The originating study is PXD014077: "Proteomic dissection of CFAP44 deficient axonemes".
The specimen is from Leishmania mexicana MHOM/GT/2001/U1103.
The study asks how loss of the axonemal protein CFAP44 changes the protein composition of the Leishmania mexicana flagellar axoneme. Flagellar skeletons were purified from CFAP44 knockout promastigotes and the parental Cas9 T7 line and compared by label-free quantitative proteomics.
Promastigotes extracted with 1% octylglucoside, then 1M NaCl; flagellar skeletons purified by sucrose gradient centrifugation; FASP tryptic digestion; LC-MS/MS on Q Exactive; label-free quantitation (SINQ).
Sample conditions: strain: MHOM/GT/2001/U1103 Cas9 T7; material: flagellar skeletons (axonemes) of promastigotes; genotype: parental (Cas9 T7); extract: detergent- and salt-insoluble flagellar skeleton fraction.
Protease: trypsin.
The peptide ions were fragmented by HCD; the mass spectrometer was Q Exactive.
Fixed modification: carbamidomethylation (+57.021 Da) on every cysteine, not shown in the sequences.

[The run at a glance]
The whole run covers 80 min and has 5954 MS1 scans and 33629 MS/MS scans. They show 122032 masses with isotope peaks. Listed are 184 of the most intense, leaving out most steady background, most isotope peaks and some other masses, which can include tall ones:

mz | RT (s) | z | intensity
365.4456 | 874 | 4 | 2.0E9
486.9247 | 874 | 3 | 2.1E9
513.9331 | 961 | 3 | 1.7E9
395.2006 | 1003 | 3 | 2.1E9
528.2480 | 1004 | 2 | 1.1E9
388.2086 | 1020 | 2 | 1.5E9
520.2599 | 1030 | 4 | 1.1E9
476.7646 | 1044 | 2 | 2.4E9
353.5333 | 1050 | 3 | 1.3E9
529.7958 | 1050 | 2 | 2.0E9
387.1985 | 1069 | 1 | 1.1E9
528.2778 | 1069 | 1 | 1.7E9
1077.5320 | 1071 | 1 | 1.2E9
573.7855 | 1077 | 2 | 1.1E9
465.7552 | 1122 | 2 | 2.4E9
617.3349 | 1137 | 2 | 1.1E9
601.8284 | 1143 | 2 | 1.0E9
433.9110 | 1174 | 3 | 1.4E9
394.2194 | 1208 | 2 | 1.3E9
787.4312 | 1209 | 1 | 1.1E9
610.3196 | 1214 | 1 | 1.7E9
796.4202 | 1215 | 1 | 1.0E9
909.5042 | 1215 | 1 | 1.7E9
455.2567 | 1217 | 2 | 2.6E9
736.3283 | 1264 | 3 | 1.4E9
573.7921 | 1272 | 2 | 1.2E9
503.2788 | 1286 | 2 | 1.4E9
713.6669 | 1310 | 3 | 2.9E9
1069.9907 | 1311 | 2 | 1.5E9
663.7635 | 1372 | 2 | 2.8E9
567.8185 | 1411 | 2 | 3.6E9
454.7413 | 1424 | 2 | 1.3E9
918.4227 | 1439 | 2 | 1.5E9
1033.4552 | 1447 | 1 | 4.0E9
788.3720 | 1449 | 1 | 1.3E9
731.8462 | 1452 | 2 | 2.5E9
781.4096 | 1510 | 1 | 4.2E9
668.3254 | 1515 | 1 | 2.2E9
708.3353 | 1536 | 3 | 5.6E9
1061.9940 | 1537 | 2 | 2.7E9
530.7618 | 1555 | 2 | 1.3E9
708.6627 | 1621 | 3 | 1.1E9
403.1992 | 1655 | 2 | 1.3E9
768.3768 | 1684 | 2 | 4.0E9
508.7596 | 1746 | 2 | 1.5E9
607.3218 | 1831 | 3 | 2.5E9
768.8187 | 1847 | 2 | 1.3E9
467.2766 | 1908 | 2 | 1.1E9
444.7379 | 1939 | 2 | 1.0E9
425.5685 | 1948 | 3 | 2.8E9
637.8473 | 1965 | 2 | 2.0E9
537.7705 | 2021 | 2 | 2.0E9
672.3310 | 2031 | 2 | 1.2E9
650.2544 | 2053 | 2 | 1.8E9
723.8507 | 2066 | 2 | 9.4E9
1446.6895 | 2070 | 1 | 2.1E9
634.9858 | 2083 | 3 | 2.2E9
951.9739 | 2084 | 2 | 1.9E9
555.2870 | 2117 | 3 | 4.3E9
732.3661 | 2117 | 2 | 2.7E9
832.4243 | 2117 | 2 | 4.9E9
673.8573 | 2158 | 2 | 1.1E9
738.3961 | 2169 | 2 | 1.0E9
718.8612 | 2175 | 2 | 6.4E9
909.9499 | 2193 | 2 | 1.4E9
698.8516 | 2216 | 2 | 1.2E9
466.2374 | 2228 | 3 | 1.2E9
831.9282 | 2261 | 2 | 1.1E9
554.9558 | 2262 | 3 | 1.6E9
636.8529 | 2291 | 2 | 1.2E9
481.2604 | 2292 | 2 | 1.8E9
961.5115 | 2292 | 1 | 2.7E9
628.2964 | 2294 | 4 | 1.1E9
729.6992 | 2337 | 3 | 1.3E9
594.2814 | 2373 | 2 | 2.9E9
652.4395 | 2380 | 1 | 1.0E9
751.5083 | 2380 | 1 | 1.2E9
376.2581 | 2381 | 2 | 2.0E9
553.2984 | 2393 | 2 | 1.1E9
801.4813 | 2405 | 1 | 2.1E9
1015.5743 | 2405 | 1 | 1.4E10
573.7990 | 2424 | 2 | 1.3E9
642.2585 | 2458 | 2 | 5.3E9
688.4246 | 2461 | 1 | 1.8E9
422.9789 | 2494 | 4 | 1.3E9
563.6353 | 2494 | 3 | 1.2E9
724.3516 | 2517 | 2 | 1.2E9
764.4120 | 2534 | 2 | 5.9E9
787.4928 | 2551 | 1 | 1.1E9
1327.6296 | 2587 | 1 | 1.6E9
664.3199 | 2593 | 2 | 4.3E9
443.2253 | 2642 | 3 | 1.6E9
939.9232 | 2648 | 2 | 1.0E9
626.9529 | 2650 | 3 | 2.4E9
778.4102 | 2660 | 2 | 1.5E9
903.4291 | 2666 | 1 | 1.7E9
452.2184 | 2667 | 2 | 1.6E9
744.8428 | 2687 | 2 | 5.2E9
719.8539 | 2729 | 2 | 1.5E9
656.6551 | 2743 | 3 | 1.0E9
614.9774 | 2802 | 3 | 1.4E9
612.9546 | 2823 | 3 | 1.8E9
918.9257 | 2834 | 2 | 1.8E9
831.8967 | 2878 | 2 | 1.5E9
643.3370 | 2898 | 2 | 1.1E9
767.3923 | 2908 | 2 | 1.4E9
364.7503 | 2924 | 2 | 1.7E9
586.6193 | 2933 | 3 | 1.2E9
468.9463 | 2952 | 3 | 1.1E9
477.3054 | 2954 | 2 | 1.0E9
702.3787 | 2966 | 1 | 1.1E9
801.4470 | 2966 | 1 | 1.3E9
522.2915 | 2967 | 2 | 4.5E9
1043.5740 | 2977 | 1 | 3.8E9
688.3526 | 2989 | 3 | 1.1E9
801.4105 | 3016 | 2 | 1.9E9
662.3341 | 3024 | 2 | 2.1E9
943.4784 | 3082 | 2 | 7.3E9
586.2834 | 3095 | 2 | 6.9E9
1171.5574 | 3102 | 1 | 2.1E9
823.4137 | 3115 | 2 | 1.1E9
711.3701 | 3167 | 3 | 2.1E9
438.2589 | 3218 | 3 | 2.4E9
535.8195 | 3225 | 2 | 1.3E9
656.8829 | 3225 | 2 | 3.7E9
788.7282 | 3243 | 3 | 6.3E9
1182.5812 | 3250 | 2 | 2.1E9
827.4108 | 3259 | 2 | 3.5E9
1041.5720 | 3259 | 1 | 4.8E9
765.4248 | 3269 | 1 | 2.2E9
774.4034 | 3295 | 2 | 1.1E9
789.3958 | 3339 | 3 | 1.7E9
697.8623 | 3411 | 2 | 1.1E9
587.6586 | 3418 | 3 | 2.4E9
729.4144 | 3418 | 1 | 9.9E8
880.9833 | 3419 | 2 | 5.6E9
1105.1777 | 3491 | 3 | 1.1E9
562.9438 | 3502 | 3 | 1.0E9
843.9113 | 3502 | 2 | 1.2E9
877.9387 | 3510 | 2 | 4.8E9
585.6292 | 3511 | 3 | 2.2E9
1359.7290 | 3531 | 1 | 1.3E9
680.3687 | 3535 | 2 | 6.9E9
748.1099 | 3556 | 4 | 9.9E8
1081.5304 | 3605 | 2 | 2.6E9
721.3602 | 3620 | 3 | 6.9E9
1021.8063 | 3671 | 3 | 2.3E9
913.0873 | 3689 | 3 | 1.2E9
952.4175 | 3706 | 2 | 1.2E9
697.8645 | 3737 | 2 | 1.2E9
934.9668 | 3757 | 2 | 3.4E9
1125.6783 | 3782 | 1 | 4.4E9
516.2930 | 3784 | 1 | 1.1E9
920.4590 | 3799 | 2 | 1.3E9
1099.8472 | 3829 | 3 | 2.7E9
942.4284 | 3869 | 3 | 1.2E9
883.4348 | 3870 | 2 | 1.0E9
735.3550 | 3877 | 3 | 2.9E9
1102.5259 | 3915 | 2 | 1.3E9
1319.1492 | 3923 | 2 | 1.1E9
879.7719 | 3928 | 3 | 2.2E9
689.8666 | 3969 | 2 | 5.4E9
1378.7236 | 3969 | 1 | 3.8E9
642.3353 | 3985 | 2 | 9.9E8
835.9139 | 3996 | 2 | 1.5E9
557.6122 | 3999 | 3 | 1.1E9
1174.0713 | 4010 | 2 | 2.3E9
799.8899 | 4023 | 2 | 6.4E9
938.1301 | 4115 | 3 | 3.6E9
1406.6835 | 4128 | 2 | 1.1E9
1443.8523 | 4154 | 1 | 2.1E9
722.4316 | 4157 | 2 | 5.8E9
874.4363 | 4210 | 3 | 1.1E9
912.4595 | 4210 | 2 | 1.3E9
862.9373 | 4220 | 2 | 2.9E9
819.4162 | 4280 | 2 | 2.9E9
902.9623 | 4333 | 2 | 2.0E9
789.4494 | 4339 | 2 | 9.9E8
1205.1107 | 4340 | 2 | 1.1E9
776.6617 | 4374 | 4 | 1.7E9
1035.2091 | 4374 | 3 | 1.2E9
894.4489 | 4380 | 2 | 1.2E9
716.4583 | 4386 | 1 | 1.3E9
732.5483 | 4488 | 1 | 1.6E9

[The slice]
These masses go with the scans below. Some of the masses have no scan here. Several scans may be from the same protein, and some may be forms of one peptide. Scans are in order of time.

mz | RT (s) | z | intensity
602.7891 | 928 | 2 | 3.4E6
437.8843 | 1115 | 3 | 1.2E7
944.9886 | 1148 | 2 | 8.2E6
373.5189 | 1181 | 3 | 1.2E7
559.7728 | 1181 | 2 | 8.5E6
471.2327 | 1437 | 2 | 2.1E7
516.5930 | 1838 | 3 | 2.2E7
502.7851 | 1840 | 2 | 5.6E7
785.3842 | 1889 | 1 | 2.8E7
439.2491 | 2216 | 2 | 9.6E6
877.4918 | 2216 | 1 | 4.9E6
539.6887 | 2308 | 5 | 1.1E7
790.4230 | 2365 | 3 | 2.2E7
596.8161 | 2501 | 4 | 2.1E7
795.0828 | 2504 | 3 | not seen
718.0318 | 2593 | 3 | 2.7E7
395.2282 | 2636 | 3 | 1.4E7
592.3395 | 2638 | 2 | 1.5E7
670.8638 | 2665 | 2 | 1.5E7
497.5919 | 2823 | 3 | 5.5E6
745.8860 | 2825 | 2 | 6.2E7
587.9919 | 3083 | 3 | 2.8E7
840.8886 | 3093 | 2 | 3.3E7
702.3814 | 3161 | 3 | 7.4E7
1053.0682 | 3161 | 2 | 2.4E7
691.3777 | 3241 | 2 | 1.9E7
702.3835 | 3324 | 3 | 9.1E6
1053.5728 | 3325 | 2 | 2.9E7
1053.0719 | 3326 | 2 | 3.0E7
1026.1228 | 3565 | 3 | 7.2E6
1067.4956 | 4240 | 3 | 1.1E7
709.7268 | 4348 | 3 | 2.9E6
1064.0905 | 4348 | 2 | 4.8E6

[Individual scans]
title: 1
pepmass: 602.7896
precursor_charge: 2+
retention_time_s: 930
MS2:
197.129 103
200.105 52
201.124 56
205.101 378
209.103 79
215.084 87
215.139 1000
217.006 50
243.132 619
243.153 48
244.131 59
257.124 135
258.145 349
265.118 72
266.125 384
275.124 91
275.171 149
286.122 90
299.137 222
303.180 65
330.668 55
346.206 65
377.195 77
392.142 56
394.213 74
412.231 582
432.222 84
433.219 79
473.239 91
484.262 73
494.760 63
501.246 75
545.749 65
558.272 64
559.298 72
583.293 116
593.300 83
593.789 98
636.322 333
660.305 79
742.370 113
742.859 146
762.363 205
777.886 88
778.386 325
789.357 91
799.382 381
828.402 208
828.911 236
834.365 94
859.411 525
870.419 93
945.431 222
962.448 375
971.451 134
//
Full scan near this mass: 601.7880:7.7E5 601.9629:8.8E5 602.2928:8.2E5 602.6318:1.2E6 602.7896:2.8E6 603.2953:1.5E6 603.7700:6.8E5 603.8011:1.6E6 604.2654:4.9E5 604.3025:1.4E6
Marked peaks:
275.17 → y2 +QK
412.23 → y3 +H
636.32 → y5 +SH
799.38 → y6 +Y
962.45 → y7 +Y
243.13 → b2 +LE
258.15 → y2-17
215.14 → a2
593.79 → parent-18(2+)
266.13 → internal HQ
275.12 → internal HH
Candidate: LEYYSHHQK
Assignment confidence: very strong

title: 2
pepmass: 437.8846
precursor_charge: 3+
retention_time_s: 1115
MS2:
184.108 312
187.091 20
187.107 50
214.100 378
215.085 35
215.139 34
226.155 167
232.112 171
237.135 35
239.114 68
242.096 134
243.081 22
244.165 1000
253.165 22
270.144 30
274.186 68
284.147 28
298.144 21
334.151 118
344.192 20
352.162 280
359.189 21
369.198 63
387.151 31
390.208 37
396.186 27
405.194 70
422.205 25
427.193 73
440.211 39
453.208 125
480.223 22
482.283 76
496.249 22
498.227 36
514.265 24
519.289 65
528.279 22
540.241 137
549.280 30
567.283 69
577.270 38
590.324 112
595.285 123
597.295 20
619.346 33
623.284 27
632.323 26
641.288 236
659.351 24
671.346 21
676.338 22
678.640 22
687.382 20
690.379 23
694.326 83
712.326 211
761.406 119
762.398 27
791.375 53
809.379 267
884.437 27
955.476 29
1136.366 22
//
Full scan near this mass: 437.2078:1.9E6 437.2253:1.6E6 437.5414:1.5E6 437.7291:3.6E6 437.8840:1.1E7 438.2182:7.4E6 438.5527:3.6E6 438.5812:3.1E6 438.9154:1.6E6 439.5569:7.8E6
Marked peaks:
244.17 → y2 +PK
359.19 → y3 +D
884.44 → y8
955.48 → y9 +A
226.16 → y2-18
242.10 → b2-18
243.08 → b2-17
232.11 → a2
270.14 → internal PAT
352.16 → internal HVD
427.19 → internal TSTH
453.21 → internal THVD
595.29 → internal PATSTH
Candidate: QMPATSTHVDPK
Assignment confidence: weak

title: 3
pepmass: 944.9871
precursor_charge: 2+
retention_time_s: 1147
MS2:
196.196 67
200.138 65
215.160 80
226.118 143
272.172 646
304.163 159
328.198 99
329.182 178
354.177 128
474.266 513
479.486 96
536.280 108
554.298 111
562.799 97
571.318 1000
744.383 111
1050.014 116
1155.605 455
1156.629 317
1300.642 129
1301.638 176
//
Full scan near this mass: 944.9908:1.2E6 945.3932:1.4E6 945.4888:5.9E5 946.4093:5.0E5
Marked peaks: none made
Candidate: none found

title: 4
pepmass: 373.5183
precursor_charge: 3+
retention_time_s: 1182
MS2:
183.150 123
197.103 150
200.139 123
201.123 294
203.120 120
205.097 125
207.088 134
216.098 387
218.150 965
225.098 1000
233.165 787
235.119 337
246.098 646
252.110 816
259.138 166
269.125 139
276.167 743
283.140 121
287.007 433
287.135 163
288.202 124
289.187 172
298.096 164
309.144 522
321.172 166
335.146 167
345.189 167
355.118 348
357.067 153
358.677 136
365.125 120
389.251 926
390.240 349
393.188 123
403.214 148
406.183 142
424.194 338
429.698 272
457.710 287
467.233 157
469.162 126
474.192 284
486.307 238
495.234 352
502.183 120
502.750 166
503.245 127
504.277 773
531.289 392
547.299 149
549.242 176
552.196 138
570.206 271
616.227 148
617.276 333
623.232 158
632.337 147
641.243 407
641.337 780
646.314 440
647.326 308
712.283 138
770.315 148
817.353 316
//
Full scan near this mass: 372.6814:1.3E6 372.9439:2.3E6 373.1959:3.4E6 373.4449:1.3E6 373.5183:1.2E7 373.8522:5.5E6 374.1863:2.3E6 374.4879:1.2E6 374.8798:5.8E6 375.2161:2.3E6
Marked peaks:
218.15 → y2 +AK
289.19 → y3 +A
504.28 → y5 +NT
641.34 → y6 +H
321.17 → y6(2+)
429.70 → y8(2+) +GC
200.14 → y2-18
201.12 → y2-17
712.28 → b6-17
233.17 → a2
269.13 → internal NTA-18
287.14 → internal NTA
355.12 → internal GCH
365.13 → internal FGC
424.19 → internal HNTA
469.16 → internal GCHN
502.18 → internal FGCH
Candidate: LFGCHNTAAK
Assignment confidence: very strong

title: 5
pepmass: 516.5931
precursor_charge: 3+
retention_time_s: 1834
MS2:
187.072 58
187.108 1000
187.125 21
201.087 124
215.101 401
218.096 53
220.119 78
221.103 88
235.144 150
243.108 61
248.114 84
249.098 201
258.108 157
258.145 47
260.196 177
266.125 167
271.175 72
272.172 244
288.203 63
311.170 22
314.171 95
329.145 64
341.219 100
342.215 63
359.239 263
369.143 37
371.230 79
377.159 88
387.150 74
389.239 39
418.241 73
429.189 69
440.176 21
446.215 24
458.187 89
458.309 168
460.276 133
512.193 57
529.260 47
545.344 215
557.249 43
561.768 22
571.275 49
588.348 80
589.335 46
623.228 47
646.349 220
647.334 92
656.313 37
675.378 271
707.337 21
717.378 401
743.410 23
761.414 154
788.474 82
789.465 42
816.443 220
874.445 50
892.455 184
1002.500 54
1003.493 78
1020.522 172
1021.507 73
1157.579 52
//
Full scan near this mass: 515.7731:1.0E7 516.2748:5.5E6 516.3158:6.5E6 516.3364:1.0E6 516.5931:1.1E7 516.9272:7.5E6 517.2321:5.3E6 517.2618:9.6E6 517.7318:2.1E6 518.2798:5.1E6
Marked peaks:
288.20 → y2 +LR
359.24 → y3 +A
458.31 → y4 +V
545.34 → y5 +S
761.41 → y7 +DT
892.46 → y8 +M
1020.52 → y9 +Q
1157.58 → y10 +H
656.31 → b5
271.18 → y2-17
342.22 → y3-17
743.41 → y7-18
874.45 → y8-18
1002.50 → y9-18
1003.49 → y9-17
235.14 → a2
258.15 → internal SVA
371.23 → internal SVAL
429.19 → internal YQH
512.19 → internal HQMD
557.25 → internal YQHQ
Candidate: VYQHQMDTSVALR
Assignment confidence: very strong
Likely interfering peptide: DVVAGEAELK, charge 2, m/z 515.77; its peaks: b2 215.10, y2 260.20, b3 314.17, y3 389.24, y4 460.28, b6 571.28, y7 717.38, y8 816.44

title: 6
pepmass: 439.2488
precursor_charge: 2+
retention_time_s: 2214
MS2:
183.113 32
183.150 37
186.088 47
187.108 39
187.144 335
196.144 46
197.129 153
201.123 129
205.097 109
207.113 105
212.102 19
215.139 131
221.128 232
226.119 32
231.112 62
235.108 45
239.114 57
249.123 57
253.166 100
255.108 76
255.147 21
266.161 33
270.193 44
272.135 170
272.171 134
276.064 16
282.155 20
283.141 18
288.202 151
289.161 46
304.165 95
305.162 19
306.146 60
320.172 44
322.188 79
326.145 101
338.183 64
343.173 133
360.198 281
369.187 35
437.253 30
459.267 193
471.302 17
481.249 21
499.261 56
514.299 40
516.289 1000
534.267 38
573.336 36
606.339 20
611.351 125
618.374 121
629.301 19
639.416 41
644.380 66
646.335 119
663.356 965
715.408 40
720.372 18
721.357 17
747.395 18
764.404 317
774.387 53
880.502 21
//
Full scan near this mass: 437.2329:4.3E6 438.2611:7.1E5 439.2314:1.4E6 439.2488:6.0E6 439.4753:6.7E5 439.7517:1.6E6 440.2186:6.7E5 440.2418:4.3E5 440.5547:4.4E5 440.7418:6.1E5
Marked peaks:
289.16 → y2 +NR
360.20 → y3 +A
459.27 → y4 +V
516.29 → y5 +G
663.36 → y6 +F
764.40 → y7 +T
215.14 → b2 +LT
272.14 → y2-17
343.17 → y3-17
499.26 → y5-17
646.34 → y6-17
197.13 → b2-18
187.14 → a2
186.09 → internal AN
205.10 → internal FG
221.13 → internal TF-28
231.11 → internal TF-18
249.12 → internal TF
304.17 → internal FGV
306.15 → internal TFG
Candidate: LTFGVANR
Assignment confidence: very strong

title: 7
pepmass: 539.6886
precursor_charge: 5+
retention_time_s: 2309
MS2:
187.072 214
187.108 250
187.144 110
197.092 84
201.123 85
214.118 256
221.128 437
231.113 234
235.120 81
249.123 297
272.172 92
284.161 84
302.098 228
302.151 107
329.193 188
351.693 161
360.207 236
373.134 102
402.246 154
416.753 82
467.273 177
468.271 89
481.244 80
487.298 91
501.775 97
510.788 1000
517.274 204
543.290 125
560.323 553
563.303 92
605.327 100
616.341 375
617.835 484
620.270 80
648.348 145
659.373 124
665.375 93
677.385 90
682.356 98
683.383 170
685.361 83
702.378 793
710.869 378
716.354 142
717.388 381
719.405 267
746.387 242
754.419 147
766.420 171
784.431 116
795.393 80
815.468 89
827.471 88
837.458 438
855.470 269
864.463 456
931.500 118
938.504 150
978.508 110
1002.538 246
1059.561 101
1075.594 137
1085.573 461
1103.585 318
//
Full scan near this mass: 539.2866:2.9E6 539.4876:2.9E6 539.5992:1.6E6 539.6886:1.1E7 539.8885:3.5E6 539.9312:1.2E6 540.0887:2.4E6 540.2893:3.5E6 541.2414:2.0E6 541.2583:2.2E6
Marked peaks:
272.17 → y2 +PR
329.19 → y3 +G
719.41 → y6 +PHR
360.21 → y6(2+)
416.75 → y7(2+) +L
467.27 → y8(2+) +T
510.79 → y9(2+) +S
560.32 → y10(2+) +V
617.84 → y11(2+) +D
682.36 → y12(2+) +E
710.87 → y13(2+) +G
746.39 → y14(2+) +A
249.12 → b2 +FT
648.35 → b6
931.50 → b9 +PSV
1002.54 → b10 +A
501.78 → b10(2+)
1103.59 → b11 +T
468.27 → y4-17
605.33 → y5-17
702.38 → y6-17
351.69 → y6-17(2+)
815.47 → y7-17
231.11 → b2-18
302.15 → b3-18
1085.57 → b11-18
543.29 → b11-18(2+)
221.13 → a2
1075.59 → a11
187.07 → internal GE
187.11 → internal SV
201.12 → internal TV
235.12 → internal PH
284.16 → internal PSV
302.10 → internal GED
373.13 → internal AGED
Candidate: FTATARPSVATVAGEDVSTLPHRGPR isolated at M+1
Assignment confidence: very strong

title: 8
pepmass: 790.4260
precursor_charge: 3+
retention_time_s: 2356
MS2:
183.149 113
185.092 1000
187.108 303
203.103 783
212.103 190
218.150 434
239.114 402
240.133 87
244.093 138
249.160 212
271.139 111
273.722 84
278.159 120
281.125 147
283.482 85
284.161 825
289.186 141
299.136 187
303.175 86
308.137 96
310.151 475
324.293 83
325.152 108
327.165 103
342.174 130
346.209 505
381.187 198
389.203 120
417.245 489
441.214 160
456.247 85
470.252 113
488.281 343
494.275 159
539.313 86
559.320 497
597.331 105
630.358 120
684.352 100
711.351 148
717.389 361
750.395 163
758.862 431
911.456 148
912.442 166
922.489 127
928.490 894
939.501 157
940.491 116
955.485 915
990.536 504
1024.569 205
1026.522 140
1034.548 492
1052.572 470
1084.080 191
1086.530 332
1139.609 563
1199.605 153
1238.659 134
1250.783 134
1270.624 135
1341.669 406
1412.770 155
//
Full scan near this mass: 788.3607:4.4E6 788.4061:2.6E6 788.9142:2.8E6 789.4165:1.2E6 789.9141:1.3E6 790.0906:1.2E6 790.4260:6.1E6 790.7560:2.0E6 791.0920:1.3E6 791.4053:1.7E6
Marked peaks:
218.15 → y2 +AK
289.19 → y3 +A
346.21 → y4 +G
417.25 → y5 +A
488.28 → y6 +A
559.32 → y7 +A
630.36 → y8 +A
717.39 → y9 +S
928.49 → y11 +PN
990.54 → y21(2+)
203.10 → b2 +TT
389.20 → b4 +VS
911.46 → y11-17
185.09 → b2-18
284.16 → b3-18
187.11 → internal VS
212.10 → internal PN
271.14 → internal AAAG
281.13 → internal PNS-18
299.14 → internal PNS
456.25 → internal PASSL
Candidate: TTVSPLTERPASSLPNSAAAAGAAK isolated at M+1
Assignment confidence: strong

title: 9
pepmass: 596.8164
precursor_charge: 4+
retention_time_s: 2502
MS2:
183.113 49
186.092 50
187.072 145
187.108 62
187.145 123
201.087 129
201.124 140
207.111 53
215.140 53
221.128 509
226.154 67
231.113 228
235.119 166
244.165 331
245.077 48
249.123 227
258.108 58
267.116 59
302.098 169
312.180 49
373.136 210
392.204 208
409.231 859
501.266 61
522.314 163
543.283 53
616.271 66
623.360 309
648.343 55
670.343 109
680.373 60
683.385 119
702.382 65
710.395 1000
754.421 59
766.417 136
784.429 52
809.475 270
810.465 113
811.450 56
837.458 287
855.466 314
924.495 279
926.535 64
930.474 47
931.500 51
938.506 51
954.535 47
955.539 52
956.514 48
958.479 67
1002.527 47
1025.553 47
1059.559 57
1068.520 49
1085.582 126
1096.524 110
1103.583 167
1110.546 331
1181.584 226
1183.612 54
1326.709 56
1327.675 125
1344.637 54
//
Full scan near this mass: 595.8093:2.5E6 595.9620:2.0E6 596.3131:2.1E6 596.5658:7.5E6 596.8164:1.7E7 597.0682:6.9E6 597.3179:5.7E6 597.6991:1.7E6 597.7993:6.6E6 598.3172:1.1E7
Marked peaks:
312.18 → y2 +HR
409.23 → y3 +P
522.31 → y4 +L
623.36 → y5 +T
710.40 → y6 +S
809.48 → y7 +V
924.50 → y8 +D
1110.55 → y10 +GE
1181.58 → y11 +A
249.12 → b2 +FT
648.34 → b6
931.50 → b9 +PSV
1002.53 → b10 +A
1103.58 → b11 +T
392.20 → y3-17
1059.56 → y21-17(2+)
231.11 → b2-18
1085.58 → b11-18
543.28 → b11-18(2+)
221.13 → a2
183.11 → internal TV-18
187.07 → internal GE
187.11 → internal SV
187.15 → internal TL-28
201.12 → internal TV
215.14 → internal TL
235.12 → internal PH
245.08 → internal ED
258.11 → internal AGE
302.10 → internal GED
373.14 → internal AGED
Candidate: FTATARPSVATVAGEDVSTLPHR isolated at M+1
Assignment confidence: very strong

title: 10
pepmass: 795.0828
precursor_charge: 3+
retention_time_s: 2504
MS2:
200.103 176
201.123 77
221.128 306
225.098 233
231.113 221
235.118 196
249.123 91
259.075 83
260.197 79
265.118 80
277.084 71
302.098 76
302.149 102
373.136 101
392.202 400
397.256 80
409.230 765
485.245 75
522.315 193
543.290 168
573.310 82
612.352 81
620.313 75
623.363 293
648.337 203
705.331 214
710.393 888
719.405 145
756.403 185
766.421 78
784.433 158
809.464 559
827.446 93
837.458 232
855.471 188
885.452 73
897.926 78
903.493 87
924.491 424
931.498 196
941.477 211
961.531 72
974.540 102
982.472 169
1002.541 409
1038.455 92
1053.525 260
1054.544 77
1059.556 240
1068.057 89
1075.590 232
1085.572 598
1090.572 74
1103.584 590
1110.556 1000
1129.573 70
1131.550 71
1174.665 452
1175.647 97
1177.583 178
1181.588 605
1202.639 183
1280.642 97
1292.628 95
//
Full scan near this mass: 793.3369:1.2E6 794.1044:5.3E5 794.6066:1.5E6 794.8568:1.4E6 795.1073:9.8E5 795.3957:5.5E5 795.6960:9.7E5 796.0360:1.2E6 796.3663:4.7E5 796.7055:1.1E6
Marked peaks:
409.23 → y3 +PHR
522.32 → y4 +L
623.36 → y5 +T
710.39 → y6 +S
809.46 → y7 +V
924.49 → y8 +D
1053.53 → y9 +E
1110.56 → y10 +G
1181.59 → y11 +A
1280.64 → y12 +V
1068.06 → y21(2+)
249.12 → b2 +FT
648.34 → b6
931.50 → b9 +PSV
1002.54 → b10 +A
1103.58 → b11 +T
1202.64 → b12 +V
392.20 → y3-17
1059.56 → y21-17(2+)
231.11 → b2-18
302.15 → b3-18
1085.57 → b11-18
543.29 → b11-18(2+)
221.13 → a2
974.54 → a10
1075.59 → a11
201.12 → internal TV
235.12 → internal PH
302.10 → internal GED
373.14 → internal AGED
Candidate: FTATARPSVATVAGEDVSTLPHR
Assignment confidence: very strong

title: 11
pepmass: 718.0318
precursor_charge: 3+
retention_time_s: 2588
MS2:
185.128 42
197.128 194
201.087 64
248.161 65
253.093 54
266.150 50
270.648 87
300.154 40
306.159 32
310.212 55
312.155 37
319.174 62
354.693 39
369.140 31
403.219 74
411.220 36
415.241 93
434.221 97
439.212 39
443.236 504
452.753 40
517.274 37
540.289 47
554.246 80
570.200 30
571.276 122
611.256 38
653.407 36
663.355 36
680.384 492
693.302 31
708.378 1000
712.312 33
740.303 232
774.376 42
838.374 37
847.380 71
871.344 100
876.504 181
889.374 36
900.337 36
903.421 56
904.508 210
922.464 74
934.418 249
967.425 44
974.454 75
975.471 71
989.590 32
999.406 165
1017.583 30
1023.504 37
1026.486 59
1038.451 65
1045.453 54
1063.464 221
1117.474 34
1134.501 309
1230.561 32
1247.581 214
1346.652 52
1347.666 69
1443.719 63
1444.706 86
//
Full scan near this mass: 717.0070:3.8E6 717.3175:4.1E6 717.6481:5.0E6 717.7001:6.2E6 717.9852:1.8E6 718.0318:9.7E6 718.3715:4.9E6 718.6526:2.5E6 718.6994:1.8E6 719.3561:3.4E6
Marked peaks:
306.16 → y2 +MR
434.22 → y3 +Q
571.28 → y4 +H
847.38 → y6 +EF
934.42 → y7 +S
1063.46 → y8 +E
1134.50 → y9 +A
1247.58 → y10 +L
1346.65 → y11 +V
443.24 → b5
540.29 → b6 +P
270.65 → b6(2+)
319.17 → b7(2+) +P
708.38 → b8 +A
354.69 → b8(2+)
403.22 → b9(2+) +P
904.51 → b10 +V
452.75 → b10(2+)
1017.58 → b11 +L
554.25 → y4-17
1045.45 → y8-18
1117.47 → y9-17
1230.56 → y10-17
415.24 → a5
680.38 → a8
876.50 → a10
989.59 → a11
185.13 → internal LA
197.13 → internal PV
201.09 → internal AE
266.15 → internal APP
310.21 → internal PVL
1347.67 → y11+i
Candidate: RSGAAPPAPVLAESEFHQMR isolated at M+1
Assignment confidence: very strong

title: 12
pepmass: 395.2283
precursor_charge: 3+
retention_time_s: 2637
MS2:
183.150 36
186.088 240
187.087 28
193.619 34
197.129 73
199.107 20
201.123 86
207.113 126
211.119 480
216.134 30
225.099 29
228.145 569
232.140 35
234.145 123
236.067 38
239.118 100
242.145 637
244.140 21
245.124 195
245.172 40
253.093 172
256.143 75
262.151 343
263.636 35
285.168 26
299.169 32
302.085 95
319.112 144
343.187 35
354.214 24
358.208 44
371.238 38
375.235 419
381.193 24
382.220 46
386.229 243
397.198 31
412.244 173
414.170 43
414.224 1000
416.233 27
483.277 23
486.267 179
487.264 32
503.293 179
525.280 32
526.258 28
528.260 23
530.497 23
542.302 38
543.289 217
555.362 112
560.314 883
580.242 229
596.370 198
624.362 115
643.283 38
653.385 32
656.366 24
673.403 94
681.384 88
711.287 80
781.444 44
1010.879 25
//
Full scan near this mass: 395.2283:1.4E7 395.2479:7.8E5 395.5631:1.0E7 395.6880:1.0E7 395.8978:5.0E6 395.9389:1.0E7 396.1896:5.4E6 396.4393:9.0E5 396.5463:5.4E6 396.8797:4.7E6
Marked peaks:
262.15 → y2 +SR
375.24 → y3 +L
503.29 → y4 +Q
560.31 → y5 +G
673.40 → y6 +L
228.15 → b2 +AR
414.22 → b3 +W
256.14 → b4(2+) +P
624.36 → b5 +L
681.38 → b6 +G
244.14 → y2-18
245.12 → y2-17
358.21 → y3-17
486.27 → y4-17
542.30 → y5-18
543.29 → y5-17
656.37 → y6-17
211.12 → b2-17
397.20 → b3-17
386.23 → a3
596.37 → a5
653.39 → a6
186.09 → internal GQ
201.12 → internal LS
299.17 → internal LGQ
343.19 → internal RW
Candidate: ARWPLGQLSR
Assignment confidence: very strong

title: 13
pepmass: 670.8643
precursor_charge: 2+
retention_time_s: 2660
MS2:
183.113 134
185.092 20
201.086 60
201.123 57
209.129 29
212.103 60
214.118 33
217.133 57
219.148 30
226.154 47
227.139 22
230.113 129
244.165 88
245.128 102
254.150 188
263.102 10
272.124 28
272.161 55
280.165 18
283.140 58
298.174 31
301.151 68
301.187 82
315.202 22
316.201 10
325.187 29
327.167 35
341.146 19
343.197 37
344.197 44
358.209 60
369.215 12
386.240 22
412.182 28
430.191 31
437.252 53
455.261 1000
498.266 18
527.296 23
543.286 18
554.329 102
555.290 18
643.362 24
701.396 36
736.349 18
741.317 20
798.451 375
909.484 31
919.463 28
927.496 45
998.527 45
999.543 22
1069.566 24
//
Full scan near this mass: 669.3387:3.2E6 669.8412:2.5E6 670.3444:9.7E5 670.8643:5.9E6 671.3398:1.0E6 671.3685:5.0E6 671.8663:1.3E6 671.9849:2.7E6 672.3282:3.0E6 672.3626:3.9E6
Marked peaks:
244.17 → y2 +PK
301.19 → y3 +G
358.21 → y4 +G
455.26 → y5 +P
554.33 → y6 +V
701.40 → y7 +F
798.45 → y8 +P
927.50 → y9 +E
998.53 → y10 +A
1069.57 → y11 +A
201.12 → b2 +LS
272.16 → b3 +A
343.20 → b4 +A
226.15 → y2-18
227.14 → y2-17
909.48 → y9-18
183.11 → b2-18
254.15 → b3-18
325.19 → b4-18
315.20 → a4
201.09 → internal AE
212.10 → internal PGG
214.12 → internal AAA
217.13 → internal PF-28
230.11 → internal SAA
245.13 → internal PF
272.12 → internal AAE
301.15 → internal SAAA
344.20 → internal PFV
555.29 → internal PFVPGG
Candidate: LSAAAEPFVPGGPK
Assignment confidence: very strong

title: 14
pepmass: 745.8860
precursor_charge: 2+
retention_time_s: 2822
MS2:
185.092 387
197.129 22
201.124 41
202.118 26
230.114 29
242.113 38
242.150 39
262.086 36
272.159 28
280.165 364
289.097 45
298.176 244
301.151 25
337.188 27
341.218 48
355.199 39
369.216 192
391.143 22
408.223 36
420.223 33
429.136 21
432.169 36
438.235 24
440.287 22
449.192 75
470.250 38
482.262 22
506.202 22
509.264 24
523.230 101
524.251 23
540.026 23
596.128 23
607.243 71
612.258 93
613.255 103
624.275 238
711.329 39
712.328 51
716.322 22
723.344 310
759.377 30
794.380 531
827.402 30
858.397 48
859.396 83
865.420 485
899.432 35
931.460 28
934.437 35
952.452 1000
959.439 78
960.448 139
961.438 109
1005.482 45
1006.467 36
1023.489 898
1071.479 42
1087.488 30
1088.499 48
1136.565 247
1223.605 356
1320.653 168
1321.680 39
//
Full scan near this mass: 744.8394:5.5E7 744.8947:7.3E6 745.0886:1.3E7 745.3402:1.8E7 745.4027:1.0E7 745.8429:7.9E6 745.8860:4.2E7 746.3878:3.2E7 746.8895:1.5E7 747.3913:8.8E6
Marked peaks:
523.23 → y4
624.28 → y5 +T
723.34 → y6 +V
794.38 → y7 +A
865.42 → y8 +A
952.45 → y9 +S
1023.49 → y10 +A
1136.57 → y11 +L
1223.61 → y12 +S
1320.65 → y13 +P
355.20 → b4
506.20 → y4-17
607.24 → y5-17
934.44 → y9-18
1005.48 → y10-18
1006.47 → y10-17
337.19 → b4-18
185.09 → internal PS
201.12 → internal SL
230.11 → internal ASA
242.15 → internal AAV
262.09 → internal TC
272.16 → internal SLA
280.17 → internal IPS-18
298.18 → internal IPS
301.15 → internal ASAA
369.22 → internal PSLA
Candidate: GIPSLASAAVTCTSR
Assignment confidence: very strong

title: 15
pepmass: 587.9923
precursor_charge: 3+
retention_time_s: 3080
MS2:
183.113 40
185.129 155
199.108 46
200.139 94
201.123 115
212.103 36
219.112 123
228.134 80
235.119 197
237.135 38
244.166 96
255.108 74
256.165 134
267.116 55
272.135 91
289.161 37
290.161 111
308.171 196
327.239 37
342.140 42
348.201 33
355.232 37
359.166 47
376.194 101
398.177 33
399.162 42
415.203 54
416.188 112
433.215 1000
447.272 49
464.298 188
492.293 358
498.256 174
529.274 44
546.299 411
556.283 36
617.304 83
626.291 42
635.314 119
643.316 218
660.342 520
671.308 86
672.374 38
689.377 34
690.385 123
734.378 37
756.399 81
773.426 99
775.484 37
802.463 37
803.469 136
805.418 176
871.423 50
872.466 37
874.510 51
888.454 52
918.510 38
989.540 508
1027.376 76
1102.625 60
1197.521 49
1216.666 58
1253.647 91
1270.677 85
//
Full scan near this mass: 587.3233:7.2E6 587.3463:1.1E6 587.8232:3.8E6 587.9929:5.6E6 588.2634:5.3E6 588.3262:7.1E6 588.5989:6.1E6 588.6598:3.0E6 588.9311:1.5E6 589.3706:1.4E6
Marked peaks:
289.16 → y2 +NR
376.19 → y3 +S
433.22 → y4 +G
546.30 → y5 +L
660.34 → y6 +N
773.43 → y7 +I
888.45 → y8 +D
1270.68 → y12
185.13 → b2 +AL
256.17 → b3 +A
355.23 → b4 +V
492.29 → b5 +H
874.51 → b9
989.54 → b10 +D
1102.63 → b11 +I
1216.67 → b12 +N
272.14 → y2-17
359.17 → y3-17
415.20 → y4-18
416.19 → y4-17
529.27 → y5-17
643.32 → y6-17
756.40 → y7-17
871.42 → y8-17
1253.65 → y12-17
327.24 → a4
464.30 → a5
199.11 → internal PT
200.14 → internal IN-28
228.13 → internal IN
235.12 → internal HP
237.14 → internal VH
308.17 → internal AVH
498.26 → internal PTLAD
Candidate: ALAVHPTLADINLGSNR
Assignment confidence: very strong

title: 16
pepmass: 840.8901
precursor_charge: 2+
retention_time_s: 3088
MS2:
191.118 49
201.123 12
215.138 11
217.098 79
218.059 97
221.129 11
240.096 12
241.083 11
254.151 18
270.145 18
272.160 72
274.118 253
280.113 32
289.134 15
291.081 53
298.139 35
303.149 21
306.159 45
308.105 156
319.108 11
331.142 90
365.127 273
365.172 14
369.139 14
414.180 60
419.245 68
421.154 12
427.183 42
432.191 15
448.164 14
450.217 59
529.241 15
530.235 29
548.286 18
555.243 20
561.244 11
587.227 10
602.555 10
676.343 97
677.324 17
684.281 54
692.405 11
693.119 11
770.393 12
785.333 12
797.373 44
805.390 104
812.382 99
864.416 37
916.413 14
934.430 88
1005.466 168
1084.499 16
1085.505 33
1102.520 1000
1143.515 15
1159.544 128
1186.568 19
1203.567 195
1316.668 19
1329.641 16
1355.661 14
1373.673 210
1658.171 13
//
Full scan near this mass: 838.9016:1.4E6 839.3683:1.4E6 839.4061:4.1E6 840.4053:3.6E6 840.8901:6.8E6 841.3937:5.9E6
Marked peaks:
306.16 → y2 +MR
419.25 → y3 +I
548.29 → y4 +E
676.34 → y5 +Q
805.39 → y6 +E
934.43 → y7 +E
1005.47 → y8 +A
1102.52 → y9 +P
1203.57 → y10 +T
1373.67 → y12 +GL
308.11 → b2 +FC
365.13 → b3 +G
289.13 → y2-17
916.41 → y7-18
1084.50 → y9-18
1355.66 → y12-18
561.24 → b5-18
280.11 → a2
215.14 → internal LT
218.06 → internal CG
254.15 → internal GLT-18
270.15 → internal TPA
272.16 → internal GLT
298.14 → internal PAE
331.14 → internal CGL
427.18 → internal PAEE
432.19 → internal CGLT
555.24 → internal PAEEQ
684.28 → internal PAEEQE
Candidate: FCGLTPAEEQEIMR
Assignment confidence: very strong

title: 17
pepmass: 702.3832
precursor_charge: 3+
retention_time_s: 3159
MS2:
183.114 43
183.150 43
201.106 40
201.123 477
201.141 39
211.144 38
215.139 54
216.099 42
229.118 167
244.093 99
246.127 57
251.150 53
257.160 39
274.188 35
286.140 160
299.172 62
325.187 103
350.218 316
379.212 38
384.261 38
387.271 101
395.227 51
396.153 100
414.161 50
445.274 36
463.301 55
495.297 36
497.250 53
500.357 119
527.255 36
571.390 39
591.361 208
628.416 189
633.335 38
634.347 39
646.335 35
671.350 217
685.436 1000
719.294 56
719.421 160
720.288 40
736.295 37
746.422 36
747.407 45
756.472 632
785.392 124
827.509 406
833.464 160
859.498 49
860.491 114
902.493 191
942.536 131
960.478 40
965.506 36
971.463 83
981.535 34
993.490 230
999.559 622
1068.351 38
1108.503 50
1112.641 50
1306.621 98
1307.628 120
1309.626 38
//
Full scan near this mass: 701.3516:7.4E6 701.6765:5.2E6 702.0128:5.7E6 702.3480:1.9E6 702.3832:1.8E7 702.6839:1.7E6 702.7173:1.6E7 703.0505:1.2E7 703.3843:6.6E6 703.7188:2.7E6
Marked peaks:
274.19 → y2 +VR
387.27 → y3 +L
500.36 → y4 +L
571.39 → y5 +A
628.42 → y6 +G
685.44 → y7 +G
756.47 → y8 +A
827.51 → y9 +A
942.54 → y10 +D
999.56 → y11 +G
1112.64 → y12 +I
350.22 → b3 +VLH
463.30 → b4 +L
591.36 → b5 +Q
719.42 → b6 +Q
833.46 → b7 +N
993.49 → b8 +C
497.25 → b8(2+)
257.16 → y2-17
244.09 → internal GDA
251.15 → internal LH
299.17 → internal GGAL
Candidate: VLHLQQNCIGDAAGGALLVR
Assignment confidence: very strong
Likely interfering peptide: DLGADPLNPTHWNPPSSAGR, charge 3, m/z 701.35; its peaks: b2 229.12, b3 286.14, y7 671.35, y8 785.39, y9 971.46, y12 1306.62

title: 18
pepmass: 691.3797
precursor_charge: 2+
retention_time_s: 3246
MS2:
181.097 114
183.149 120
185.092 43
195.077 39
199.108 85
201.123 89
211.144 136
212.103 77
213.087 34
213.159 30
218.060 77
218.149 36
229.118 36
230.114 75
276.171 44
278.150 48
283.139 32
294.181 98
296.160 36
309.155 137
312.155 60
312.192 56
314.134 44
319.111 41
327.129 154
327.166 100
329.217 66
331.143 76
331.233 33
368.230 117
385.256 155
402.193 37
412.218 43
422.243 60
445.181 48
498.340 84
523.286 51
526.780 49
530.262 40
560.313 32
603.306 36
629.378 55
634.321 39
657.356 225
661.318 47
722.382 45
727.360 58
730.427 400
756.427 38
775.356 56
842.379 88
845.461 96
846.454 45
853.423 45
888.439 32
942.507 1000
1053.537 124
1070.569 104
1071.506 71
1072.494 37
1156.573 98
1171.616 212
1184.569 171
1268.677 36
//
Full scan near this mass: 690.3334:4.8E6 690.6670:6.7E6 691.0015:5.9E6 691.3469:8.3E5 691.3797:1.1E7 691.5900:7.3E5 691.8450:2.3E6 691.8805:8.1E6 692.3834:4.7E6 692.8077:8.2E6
Marked peaks:
385.26 → y3 +PLR
498.34 → y4 +L
629.38 → y5 +M
730.43 → y6 +T
845.46 → y7 +D
942.51 → y8 +P
1070.57 → y9 +Q
1171.62 → y10 +T
1268.68 → y11 +P
211.14 → b2 +LP
312.19 → b3 +T
368.23 → y3-17
1053.54 → y9-17
526.78 → y9-18(2+)
294.18 → b3-18
422.24 → b4-18
634.32 → b6-18
183.15 → a2
181.10 → internal PT-18
185.09 → internal PD-28
199.11 → internal PT
212.10 → internal TQ-18
213.09 → internal PD
230.11 → internal TQ
309.16 → internal PTQ-18
314.13 → internal PDT
327.17 → internal PTQ
Candidate: LPTQPDTMLPLR
Assignment confidence: very strong
Likely interfering peptide: MNRPLDDAASLHYPSIQMAQTGAFK, charge 4, m/z 691.34; its peaks: b3 402.19, y5 523.29, y7 722.38, b6 727.36, b7 842.38, y8 853.42, b11 1184.57

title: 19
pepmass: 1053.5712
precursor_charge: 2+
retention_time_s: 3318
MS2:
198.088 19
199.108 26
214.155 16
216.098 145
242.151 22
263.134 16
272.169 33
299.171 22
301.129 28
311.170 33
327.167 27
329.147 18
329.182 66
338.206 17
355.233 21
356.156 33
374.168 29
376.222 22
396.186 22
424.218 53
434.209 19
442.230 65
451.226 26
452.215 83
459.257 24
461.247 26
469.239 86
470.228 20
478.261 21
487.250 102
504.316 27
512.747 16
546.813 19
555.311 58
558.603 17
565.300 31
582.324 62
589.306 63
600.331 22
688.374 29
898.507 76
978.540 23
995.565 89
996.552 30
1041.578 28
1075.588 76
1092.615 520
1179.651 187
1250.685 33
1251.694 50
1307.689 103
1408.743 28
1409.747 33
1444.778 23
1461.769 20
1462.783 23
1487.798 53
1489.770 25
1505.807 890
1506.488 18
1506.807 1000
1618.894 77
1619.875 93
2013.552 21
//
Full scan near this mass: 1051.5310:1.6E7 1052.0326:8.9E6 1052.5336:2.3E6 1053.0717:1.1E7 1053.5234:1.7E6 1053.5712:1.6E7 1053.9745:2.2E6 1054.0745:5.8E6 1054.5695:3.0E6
Marked peaks:
461.25 → y5
589.31 → y6 +Q
688.37 → y7 +V
898.51 → y9 +PL
995.57 → y10 +P
1092.62 → y11 +P
546.81 → y11(2+)
1179.65 → y12 +S
1250.69 → y13 +A
1307.69 → y14 +G
1408.74 → y15 +T
1505.81 → y16 +P
1618.89 → y17 +L
374.17 → b4
487.25 → b5 +L
600.33 → b6 +L
978.54 → y10-17
1075.59 → y11-17
1487.80 → y16-18
356.16 → b4-18
469.24 → b5-18
470.23 → b5-17
582.32 → b6-18
459.26 → a5
198.09 → internal SQ-18
199.11 → internal PT
214.16 → internal QL-28
216.10 → internal SQ
242.15 → internal QL
311.17 → internal SQL-18
327.17 → internal PTGA
329.18 → internal SQL
355.23 → internal QLL
504.32 → internal PPPLV
1251.69 → y13+i
1409.75 → y15+i
1506.81 → y16+i
Candidate: GTSQLLPTGASPPPLVQTAGGR isolated at M+1
Assignment confidence: very strong

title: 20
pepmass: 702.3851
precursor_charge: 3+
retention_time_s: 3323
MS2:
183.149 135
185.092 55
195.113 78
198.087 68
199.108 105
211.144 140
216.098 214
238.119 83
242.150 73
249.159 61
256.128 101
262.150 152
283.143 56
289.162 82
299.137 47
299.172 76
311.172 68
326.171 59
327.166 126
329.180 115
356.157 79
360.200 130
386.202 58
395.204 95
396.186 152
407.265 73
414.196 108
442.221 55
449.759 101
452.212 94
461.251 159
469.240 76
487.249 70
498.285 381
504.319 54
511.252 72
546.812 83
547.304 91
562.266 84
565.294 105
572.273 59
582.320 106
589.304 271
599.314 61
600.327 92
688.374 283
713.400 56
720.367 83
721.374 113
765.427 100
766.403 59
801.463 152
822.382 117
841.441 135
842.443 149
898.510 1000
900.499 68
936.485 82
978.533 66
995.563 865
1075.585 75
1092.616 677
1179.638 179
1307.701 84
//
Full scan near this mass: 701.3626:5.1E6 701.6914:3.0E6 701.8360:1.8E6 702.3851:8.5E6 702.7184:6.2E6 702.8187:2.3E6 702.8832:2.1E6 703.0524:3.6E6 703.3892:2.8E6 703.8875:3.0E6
Marked peaks:
289.16 → y3 +GGR
360.20 → y4 +A
461.25 → y5 +T
589.30 → y6 +Q
688.37 → y7 +V
801.46 → y8 +L
898.51 → y9 +P
449.76 → y9(2+)
995.56 → y10 +P
498.29 → y10(2+)
1092.62 → y11 +P
546.81 → y11(2+)
1179.64 → y12 +S
1307.70 → y14 +GA
487.25 → b5
572.27 → y6-17
978.53 → y10-17
1075.59 → y11-17
356.16 → b4-18
469.24 → b5-18
582.32 → b6-18
183.15 → internal LP-28
185.09 → internal SP
195.11 → internal PP
198.09 → internal SQ-18
199.11 → internal PT
211.14 → internal LP
216.10 → internal SQ
238.12 → internal PTG-18
242.15 → internal QL
256.13 → internal PTG
311.17 → internal SQL-18
327.17 → internal PTGA
329.18 → internal SQL
407.27 → internal PPLV
414.20 → internal PTGAS
504.32 → internal PPPLV
511.25 → internal PTGASP
Candidate: GTSQLLPTGASPPPLVQTAGGR
Assignment confidence: very strong
Likely interfering peptide: EREALLEPVETNPLDYGR, charge 3, m/z 701.02; its peaks: y3 395.20, b5 599.31, y6 720.37, b7 841.44

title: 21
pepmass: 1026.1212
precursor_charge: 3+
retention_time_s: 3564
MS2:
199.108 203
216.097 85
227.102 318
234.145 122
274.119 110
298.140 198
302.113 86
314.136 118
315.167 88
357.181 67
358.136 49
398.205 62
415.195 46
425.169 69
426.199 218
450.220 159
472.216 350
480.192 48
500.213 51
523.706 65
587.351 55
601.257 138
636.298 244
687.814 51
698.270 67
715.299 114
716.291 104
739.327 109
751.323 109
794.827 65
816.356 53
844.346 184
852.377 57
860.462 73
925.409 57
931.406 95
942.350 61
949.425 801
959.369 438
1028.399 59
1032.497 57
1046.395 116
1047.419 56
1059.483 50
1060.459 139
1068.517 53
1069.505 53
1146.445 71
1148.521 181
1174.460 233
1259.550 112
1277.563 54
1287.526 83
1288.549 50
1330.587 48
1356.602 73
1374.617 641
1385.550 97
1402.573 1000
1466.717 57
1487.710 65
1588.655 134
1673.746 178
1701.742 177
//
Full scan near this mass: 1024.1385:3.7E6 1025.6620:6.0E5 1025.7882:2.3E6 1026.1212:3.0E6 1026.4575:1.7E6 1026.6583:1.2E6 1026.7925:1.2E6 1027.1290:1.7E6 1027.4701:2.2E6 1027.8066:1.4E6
Marked peaks:
234.15 → y2 +SK
450.22 → y4 +SE
636.30 → y5 +W
751.32 → y6 +D
852.38 → y7 +T
949.43 → y8 +P
1148.52 → y10 +AQ
1277.56 → y11 +E
1374.62 → y12 +P
687.81 → y12(2+)
1487.71 → y13 +L
357.18 → b3 +REA
472.22 → b4 +D
601.26 → b5 +E
715.30 → b6 +N
844.35 → b7 +E
959.37 → b8 +D
480.19 → b8(2+)
1046.40 → b9 +S
523.71 → b9(2+)
1174.46 → b10 +Q
1287.53 → b11 +L
1402.57 → b12 +D
1588.66 → b13 +W
794.83 → b13(2+)
1701.74 → b14 +L
931.41 → y8-18
1059.48 → y9-18
1060.46 → y9-17
1259.55 → y11-18
1356.60 → y12-18
698.27 → b6-17
942.35 → b8-17
1028.40 → b9-18
1385.55 → b12-17
1673.75 → a14
199.11 → internal PT
216.10 → internal SQ
227.10 → internal PE
274.12 → internal WS
298.14 → internal PEA
302.11 → internal DW
314.14 → internal PTD
398.21 → internal AQPT
415.20 → internal LDW
426.20 → internal PEAQ
500.21 → internal PTDW
716.29 → internal PTDWSE
Candidate: READENEDSQLDWLPEAQPTDWSESK isolated at M+1
Assignment confidence: very strong

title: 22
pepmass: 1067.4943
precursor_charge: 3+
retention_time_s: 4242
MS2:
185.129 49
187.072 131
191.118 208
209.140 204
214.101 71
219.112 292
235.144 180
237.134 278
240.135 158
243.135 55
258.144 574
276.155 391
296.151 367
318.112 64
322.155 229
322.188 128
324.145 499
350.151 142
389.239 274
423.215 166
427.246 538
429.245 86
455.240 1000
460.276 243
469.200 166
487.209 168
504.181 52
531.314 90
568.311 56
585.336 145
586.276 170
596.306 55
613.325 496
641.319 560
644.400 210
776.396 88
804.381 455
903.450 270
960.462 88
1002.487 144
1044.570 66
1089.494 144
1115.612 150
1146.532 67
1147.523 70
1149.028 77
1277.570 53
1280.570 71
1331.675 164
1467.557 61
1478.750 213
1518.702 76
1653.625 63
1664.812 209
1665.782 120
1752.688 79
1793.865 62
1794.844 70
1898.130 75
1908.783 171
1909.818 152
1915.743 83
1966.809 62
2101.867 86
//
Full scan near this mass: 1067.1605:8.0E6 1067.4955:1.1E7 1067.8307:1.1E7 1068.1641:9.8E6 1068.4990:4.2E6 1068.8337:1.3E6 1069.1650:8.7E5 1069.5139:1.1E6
Marked peaks: none made
Candidate: unidentified
A peptide near this m/z would explain some peaks: AFVHWYVGEGMEEGEFSEAREDLAALEK, charge 3, m/z 1067.16; its peaks: b2 219.11, y2 276.16, y3 389.24, b4 455.24, y4 460.28, y5 531.31, b5 641.32, y6 644.40, b6 804.38, b7 903.45, y9 1044.57, y10 1115.61, b10 1146.53, b11 1277.57, y12 1331.68, y13 1478.75, y15 1664.81, y16 1793.87

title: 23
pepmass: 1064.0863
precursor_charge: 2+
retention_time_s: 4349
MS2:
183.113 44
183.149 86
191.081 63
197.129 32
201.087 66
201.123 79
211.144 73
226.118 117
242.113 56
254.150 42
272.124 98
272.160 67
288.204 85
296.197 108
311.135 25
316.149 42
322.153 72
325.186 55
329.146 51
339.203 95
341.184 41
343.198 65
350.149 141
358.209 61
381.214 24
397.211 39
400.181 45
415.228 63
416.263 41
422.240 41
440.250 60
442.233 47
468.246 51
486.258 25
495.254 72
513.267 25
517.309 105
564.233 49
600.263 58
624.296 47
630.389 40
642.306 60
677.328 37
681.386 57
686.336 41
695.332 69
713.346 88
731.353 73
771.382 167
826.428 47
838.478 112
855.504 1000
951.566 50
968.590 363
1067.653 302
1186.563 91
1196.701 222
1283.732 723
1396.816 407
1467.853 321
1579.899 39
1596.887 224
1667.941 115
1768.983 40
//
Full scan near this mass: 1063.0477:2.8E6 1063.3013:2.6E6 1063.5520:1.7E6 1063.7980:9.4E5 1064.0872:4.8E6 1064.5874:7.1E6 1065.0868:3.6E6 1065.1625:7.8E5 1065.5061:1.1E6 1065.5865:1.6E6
Marked peaks:
288.20 → y2 +LR
416.26 → y3 +Q
517.31 → y4 +T
630.39 → y5 +L
855.50 → y7 +PQ
968.59 → y8 +L
1067.65 → y9 +V
1196.70 → y10 +E
1283.73 → y11 +S
1396.82 → y12 +L
1467.85 → y13 +A
1596.89 → y14 +E
1667.94 → y15 +A
1768.98 → y16 +T
272.16 → b3 +LGT
731.35 → b8
838.48 → y7-17
951.57 → y8-17
254.15 → b3-18
341.18 → b4-18
442.23 → b5-18
513.27 → b6-18
642.31 → b7-18
713.35 → b8-18
826.43 → b9-18
183.11 → internal LS-18
183.15 → internal LP-28
201.09 → internal AE
201.12 → internal LS
211.14 → internal LP
226.12 → internal PQ
272.12 → internal AEA
316.15 → internal SEV
325.19 → internal QLT-18
339.20 → internal LPQ
343.20 → internal QLT
440.25 → internal PQLT
Candidate: LGTSTAEALSEVLPQLTQLR
Assignment confidence: very strong

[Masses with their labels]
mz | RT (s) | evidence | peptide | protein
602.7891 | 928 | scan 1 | LEYYSHHQK | Eukaryotic translation initiation factor,putative (E9B072)
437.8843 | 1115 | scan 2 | QMPATSTHVDPK (uncertain) | Eukaryotic translation initiation factor,putative (E9B072), if the peptide is right
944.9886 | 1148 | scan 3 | not assigned | -
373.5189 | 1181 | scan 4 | LFGCHNTAAK | Eukaryotic translation initiation factor,putative (E9B072)
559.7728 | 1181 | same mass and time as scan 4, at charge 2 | LFGCHNTAAK | Eukaryotic translation initiation factor,putative (E9B072)
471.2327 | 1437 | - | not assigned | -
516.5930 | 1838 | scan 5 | VYQHQMDTSVALR | Leucine-rich repeat protein (LRRP) (E9AR63)
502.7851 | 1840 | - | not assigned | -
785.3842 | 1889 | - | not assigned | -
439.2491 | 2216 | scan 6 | LTFGVANR | Leucine-rich repeat protein (LRRP) (E9AR63)
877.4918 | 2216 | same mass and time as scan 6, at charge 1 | LTFGVANR | Leucine-rich repeat protein (LRRP) (E9AR63)
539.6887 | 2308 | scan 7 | FTATARPSVATVAGEDVSTLPHRGPR isolated at M+1 | Leucine-rich repeat protein (LRRP) (E9AR63)
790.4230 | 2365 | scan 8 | TTVSPLTERPASSLPNSAAAAGAAK isolated at M+1 | Eukaryotic translation initiation factor,putative (E9B072)
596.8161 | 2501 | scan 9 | FTATARPSVATVAGEDVSTLPHR isolated at M+1 | Leucine-rich repeat protein (LRRP) (E9AR63)
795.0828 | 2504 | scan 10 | FTATARPSVATVAGEDVSTLPHR | Leucine-rich repeat protein (LRRP) (E9AR63)
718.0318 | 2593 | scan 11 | RSGAAPPAPVLAESEFHQMR isolated at M+1 | Leucine-rich repeat protein (LRRP) (E9AR63)
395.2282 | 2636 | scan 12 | ARWPLGQLSR | Leucine-rich repeat protein (LRRP) (E9AR63)
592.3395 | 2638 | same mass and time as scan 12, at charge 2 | ARWPLGQLSR | Leucine-rich repeat protein (LRRP) (E9AR63)
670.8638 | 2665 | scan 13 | LSAAAEPFVPGGPK | Eukaryotic translation initiation factor,putative (E9B072)
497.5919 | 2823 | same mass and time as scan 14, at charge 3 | GIPSLASAAVTCTSR | Leucine-rich repeat protein (LRRP) (E9AR63)
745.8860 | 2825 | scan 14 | GIPSLASAAVTCTSR | Leucine-rich repeat protein (LRRP) (E9AR63)
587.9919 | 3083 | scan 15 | ALAVHPTLADINLGSNR | Leucine-rich repeat protein (LRRP) (E9AR63)
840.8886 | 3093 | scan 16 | FCGLTPAEEQEIMR | Leucine-rich repeat protein (LRRP) (E9AR63)
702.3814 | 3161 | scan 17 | VLHLQQNCIGDAAGGALLVR | Leucine-rich repeat protein (LRRP) (E9AR63)
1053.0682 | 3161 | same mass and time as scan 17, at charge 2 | VLHLQQNCIGDAAGGALLVR | Leucine-rich repeat protein (LRRP) (E9AR63)
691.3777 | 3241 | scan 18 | LPTQPDTMLPLR | Leucine-rich repeat protein (LRRP) (E9AR63)
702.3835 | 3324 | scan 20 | GTSQLLPTGASPPPLVQTAGGR | Leucine-rich repeat protein (LRRP) (E9AR63)
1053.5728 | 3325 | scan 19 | GTSQLLPTGASPPPLVQTAGGR isolated at M+1 | Leucine-rich repeat protein (LRRP) (E9AR63)
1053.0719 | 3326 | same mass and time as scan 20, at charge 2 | GTSQLLPTGASPPPLVQTAGGR | Leucine-rich repeat protein (LRRP) (E9AR63)
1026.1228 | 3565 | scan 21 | READENEDSQLDWLPEAQPTDWSESK isolated at M+1 | Eukaryotic translation initiation factor,putative (E9B072)
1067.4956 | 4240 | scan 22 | not assigned | -
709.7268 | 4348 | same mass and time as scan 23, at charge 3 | LGTSTAEALSEVLPQLTQLR | Leucine-rich repeat protein (LRRP) (E9AR63)
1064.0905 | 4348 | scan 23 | LGTSTAEALSEVLPQLTQLR | Leucine-rich repeat protein (LRRP) (E9AR63)

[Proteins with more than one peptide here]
- Scans 1, 4, 8, 13 and 21: 5 peptides of Eukaryotic translation initiation factor,putative (LMXM_28_2500, E9B072). These scans cover residues 39-52, 72-122, 126-135 and 318-326 of its 349 residues. Scan 2 may belong here too.
- Scans 5, 6, 7, 9, 10, 11, 12, 14, 15, 16, 17, 18, 19, 20 and 23: 13 peptides of Leucine-rich repeat protein (LRRP) (LMXM_17_0900, E9AR63). These scans cover residues 10-29, 94-105, 123-132, 195-209, 269-276, 394-450, 544-569, 576-597, 616-629 and 635-647 of its 671 residues.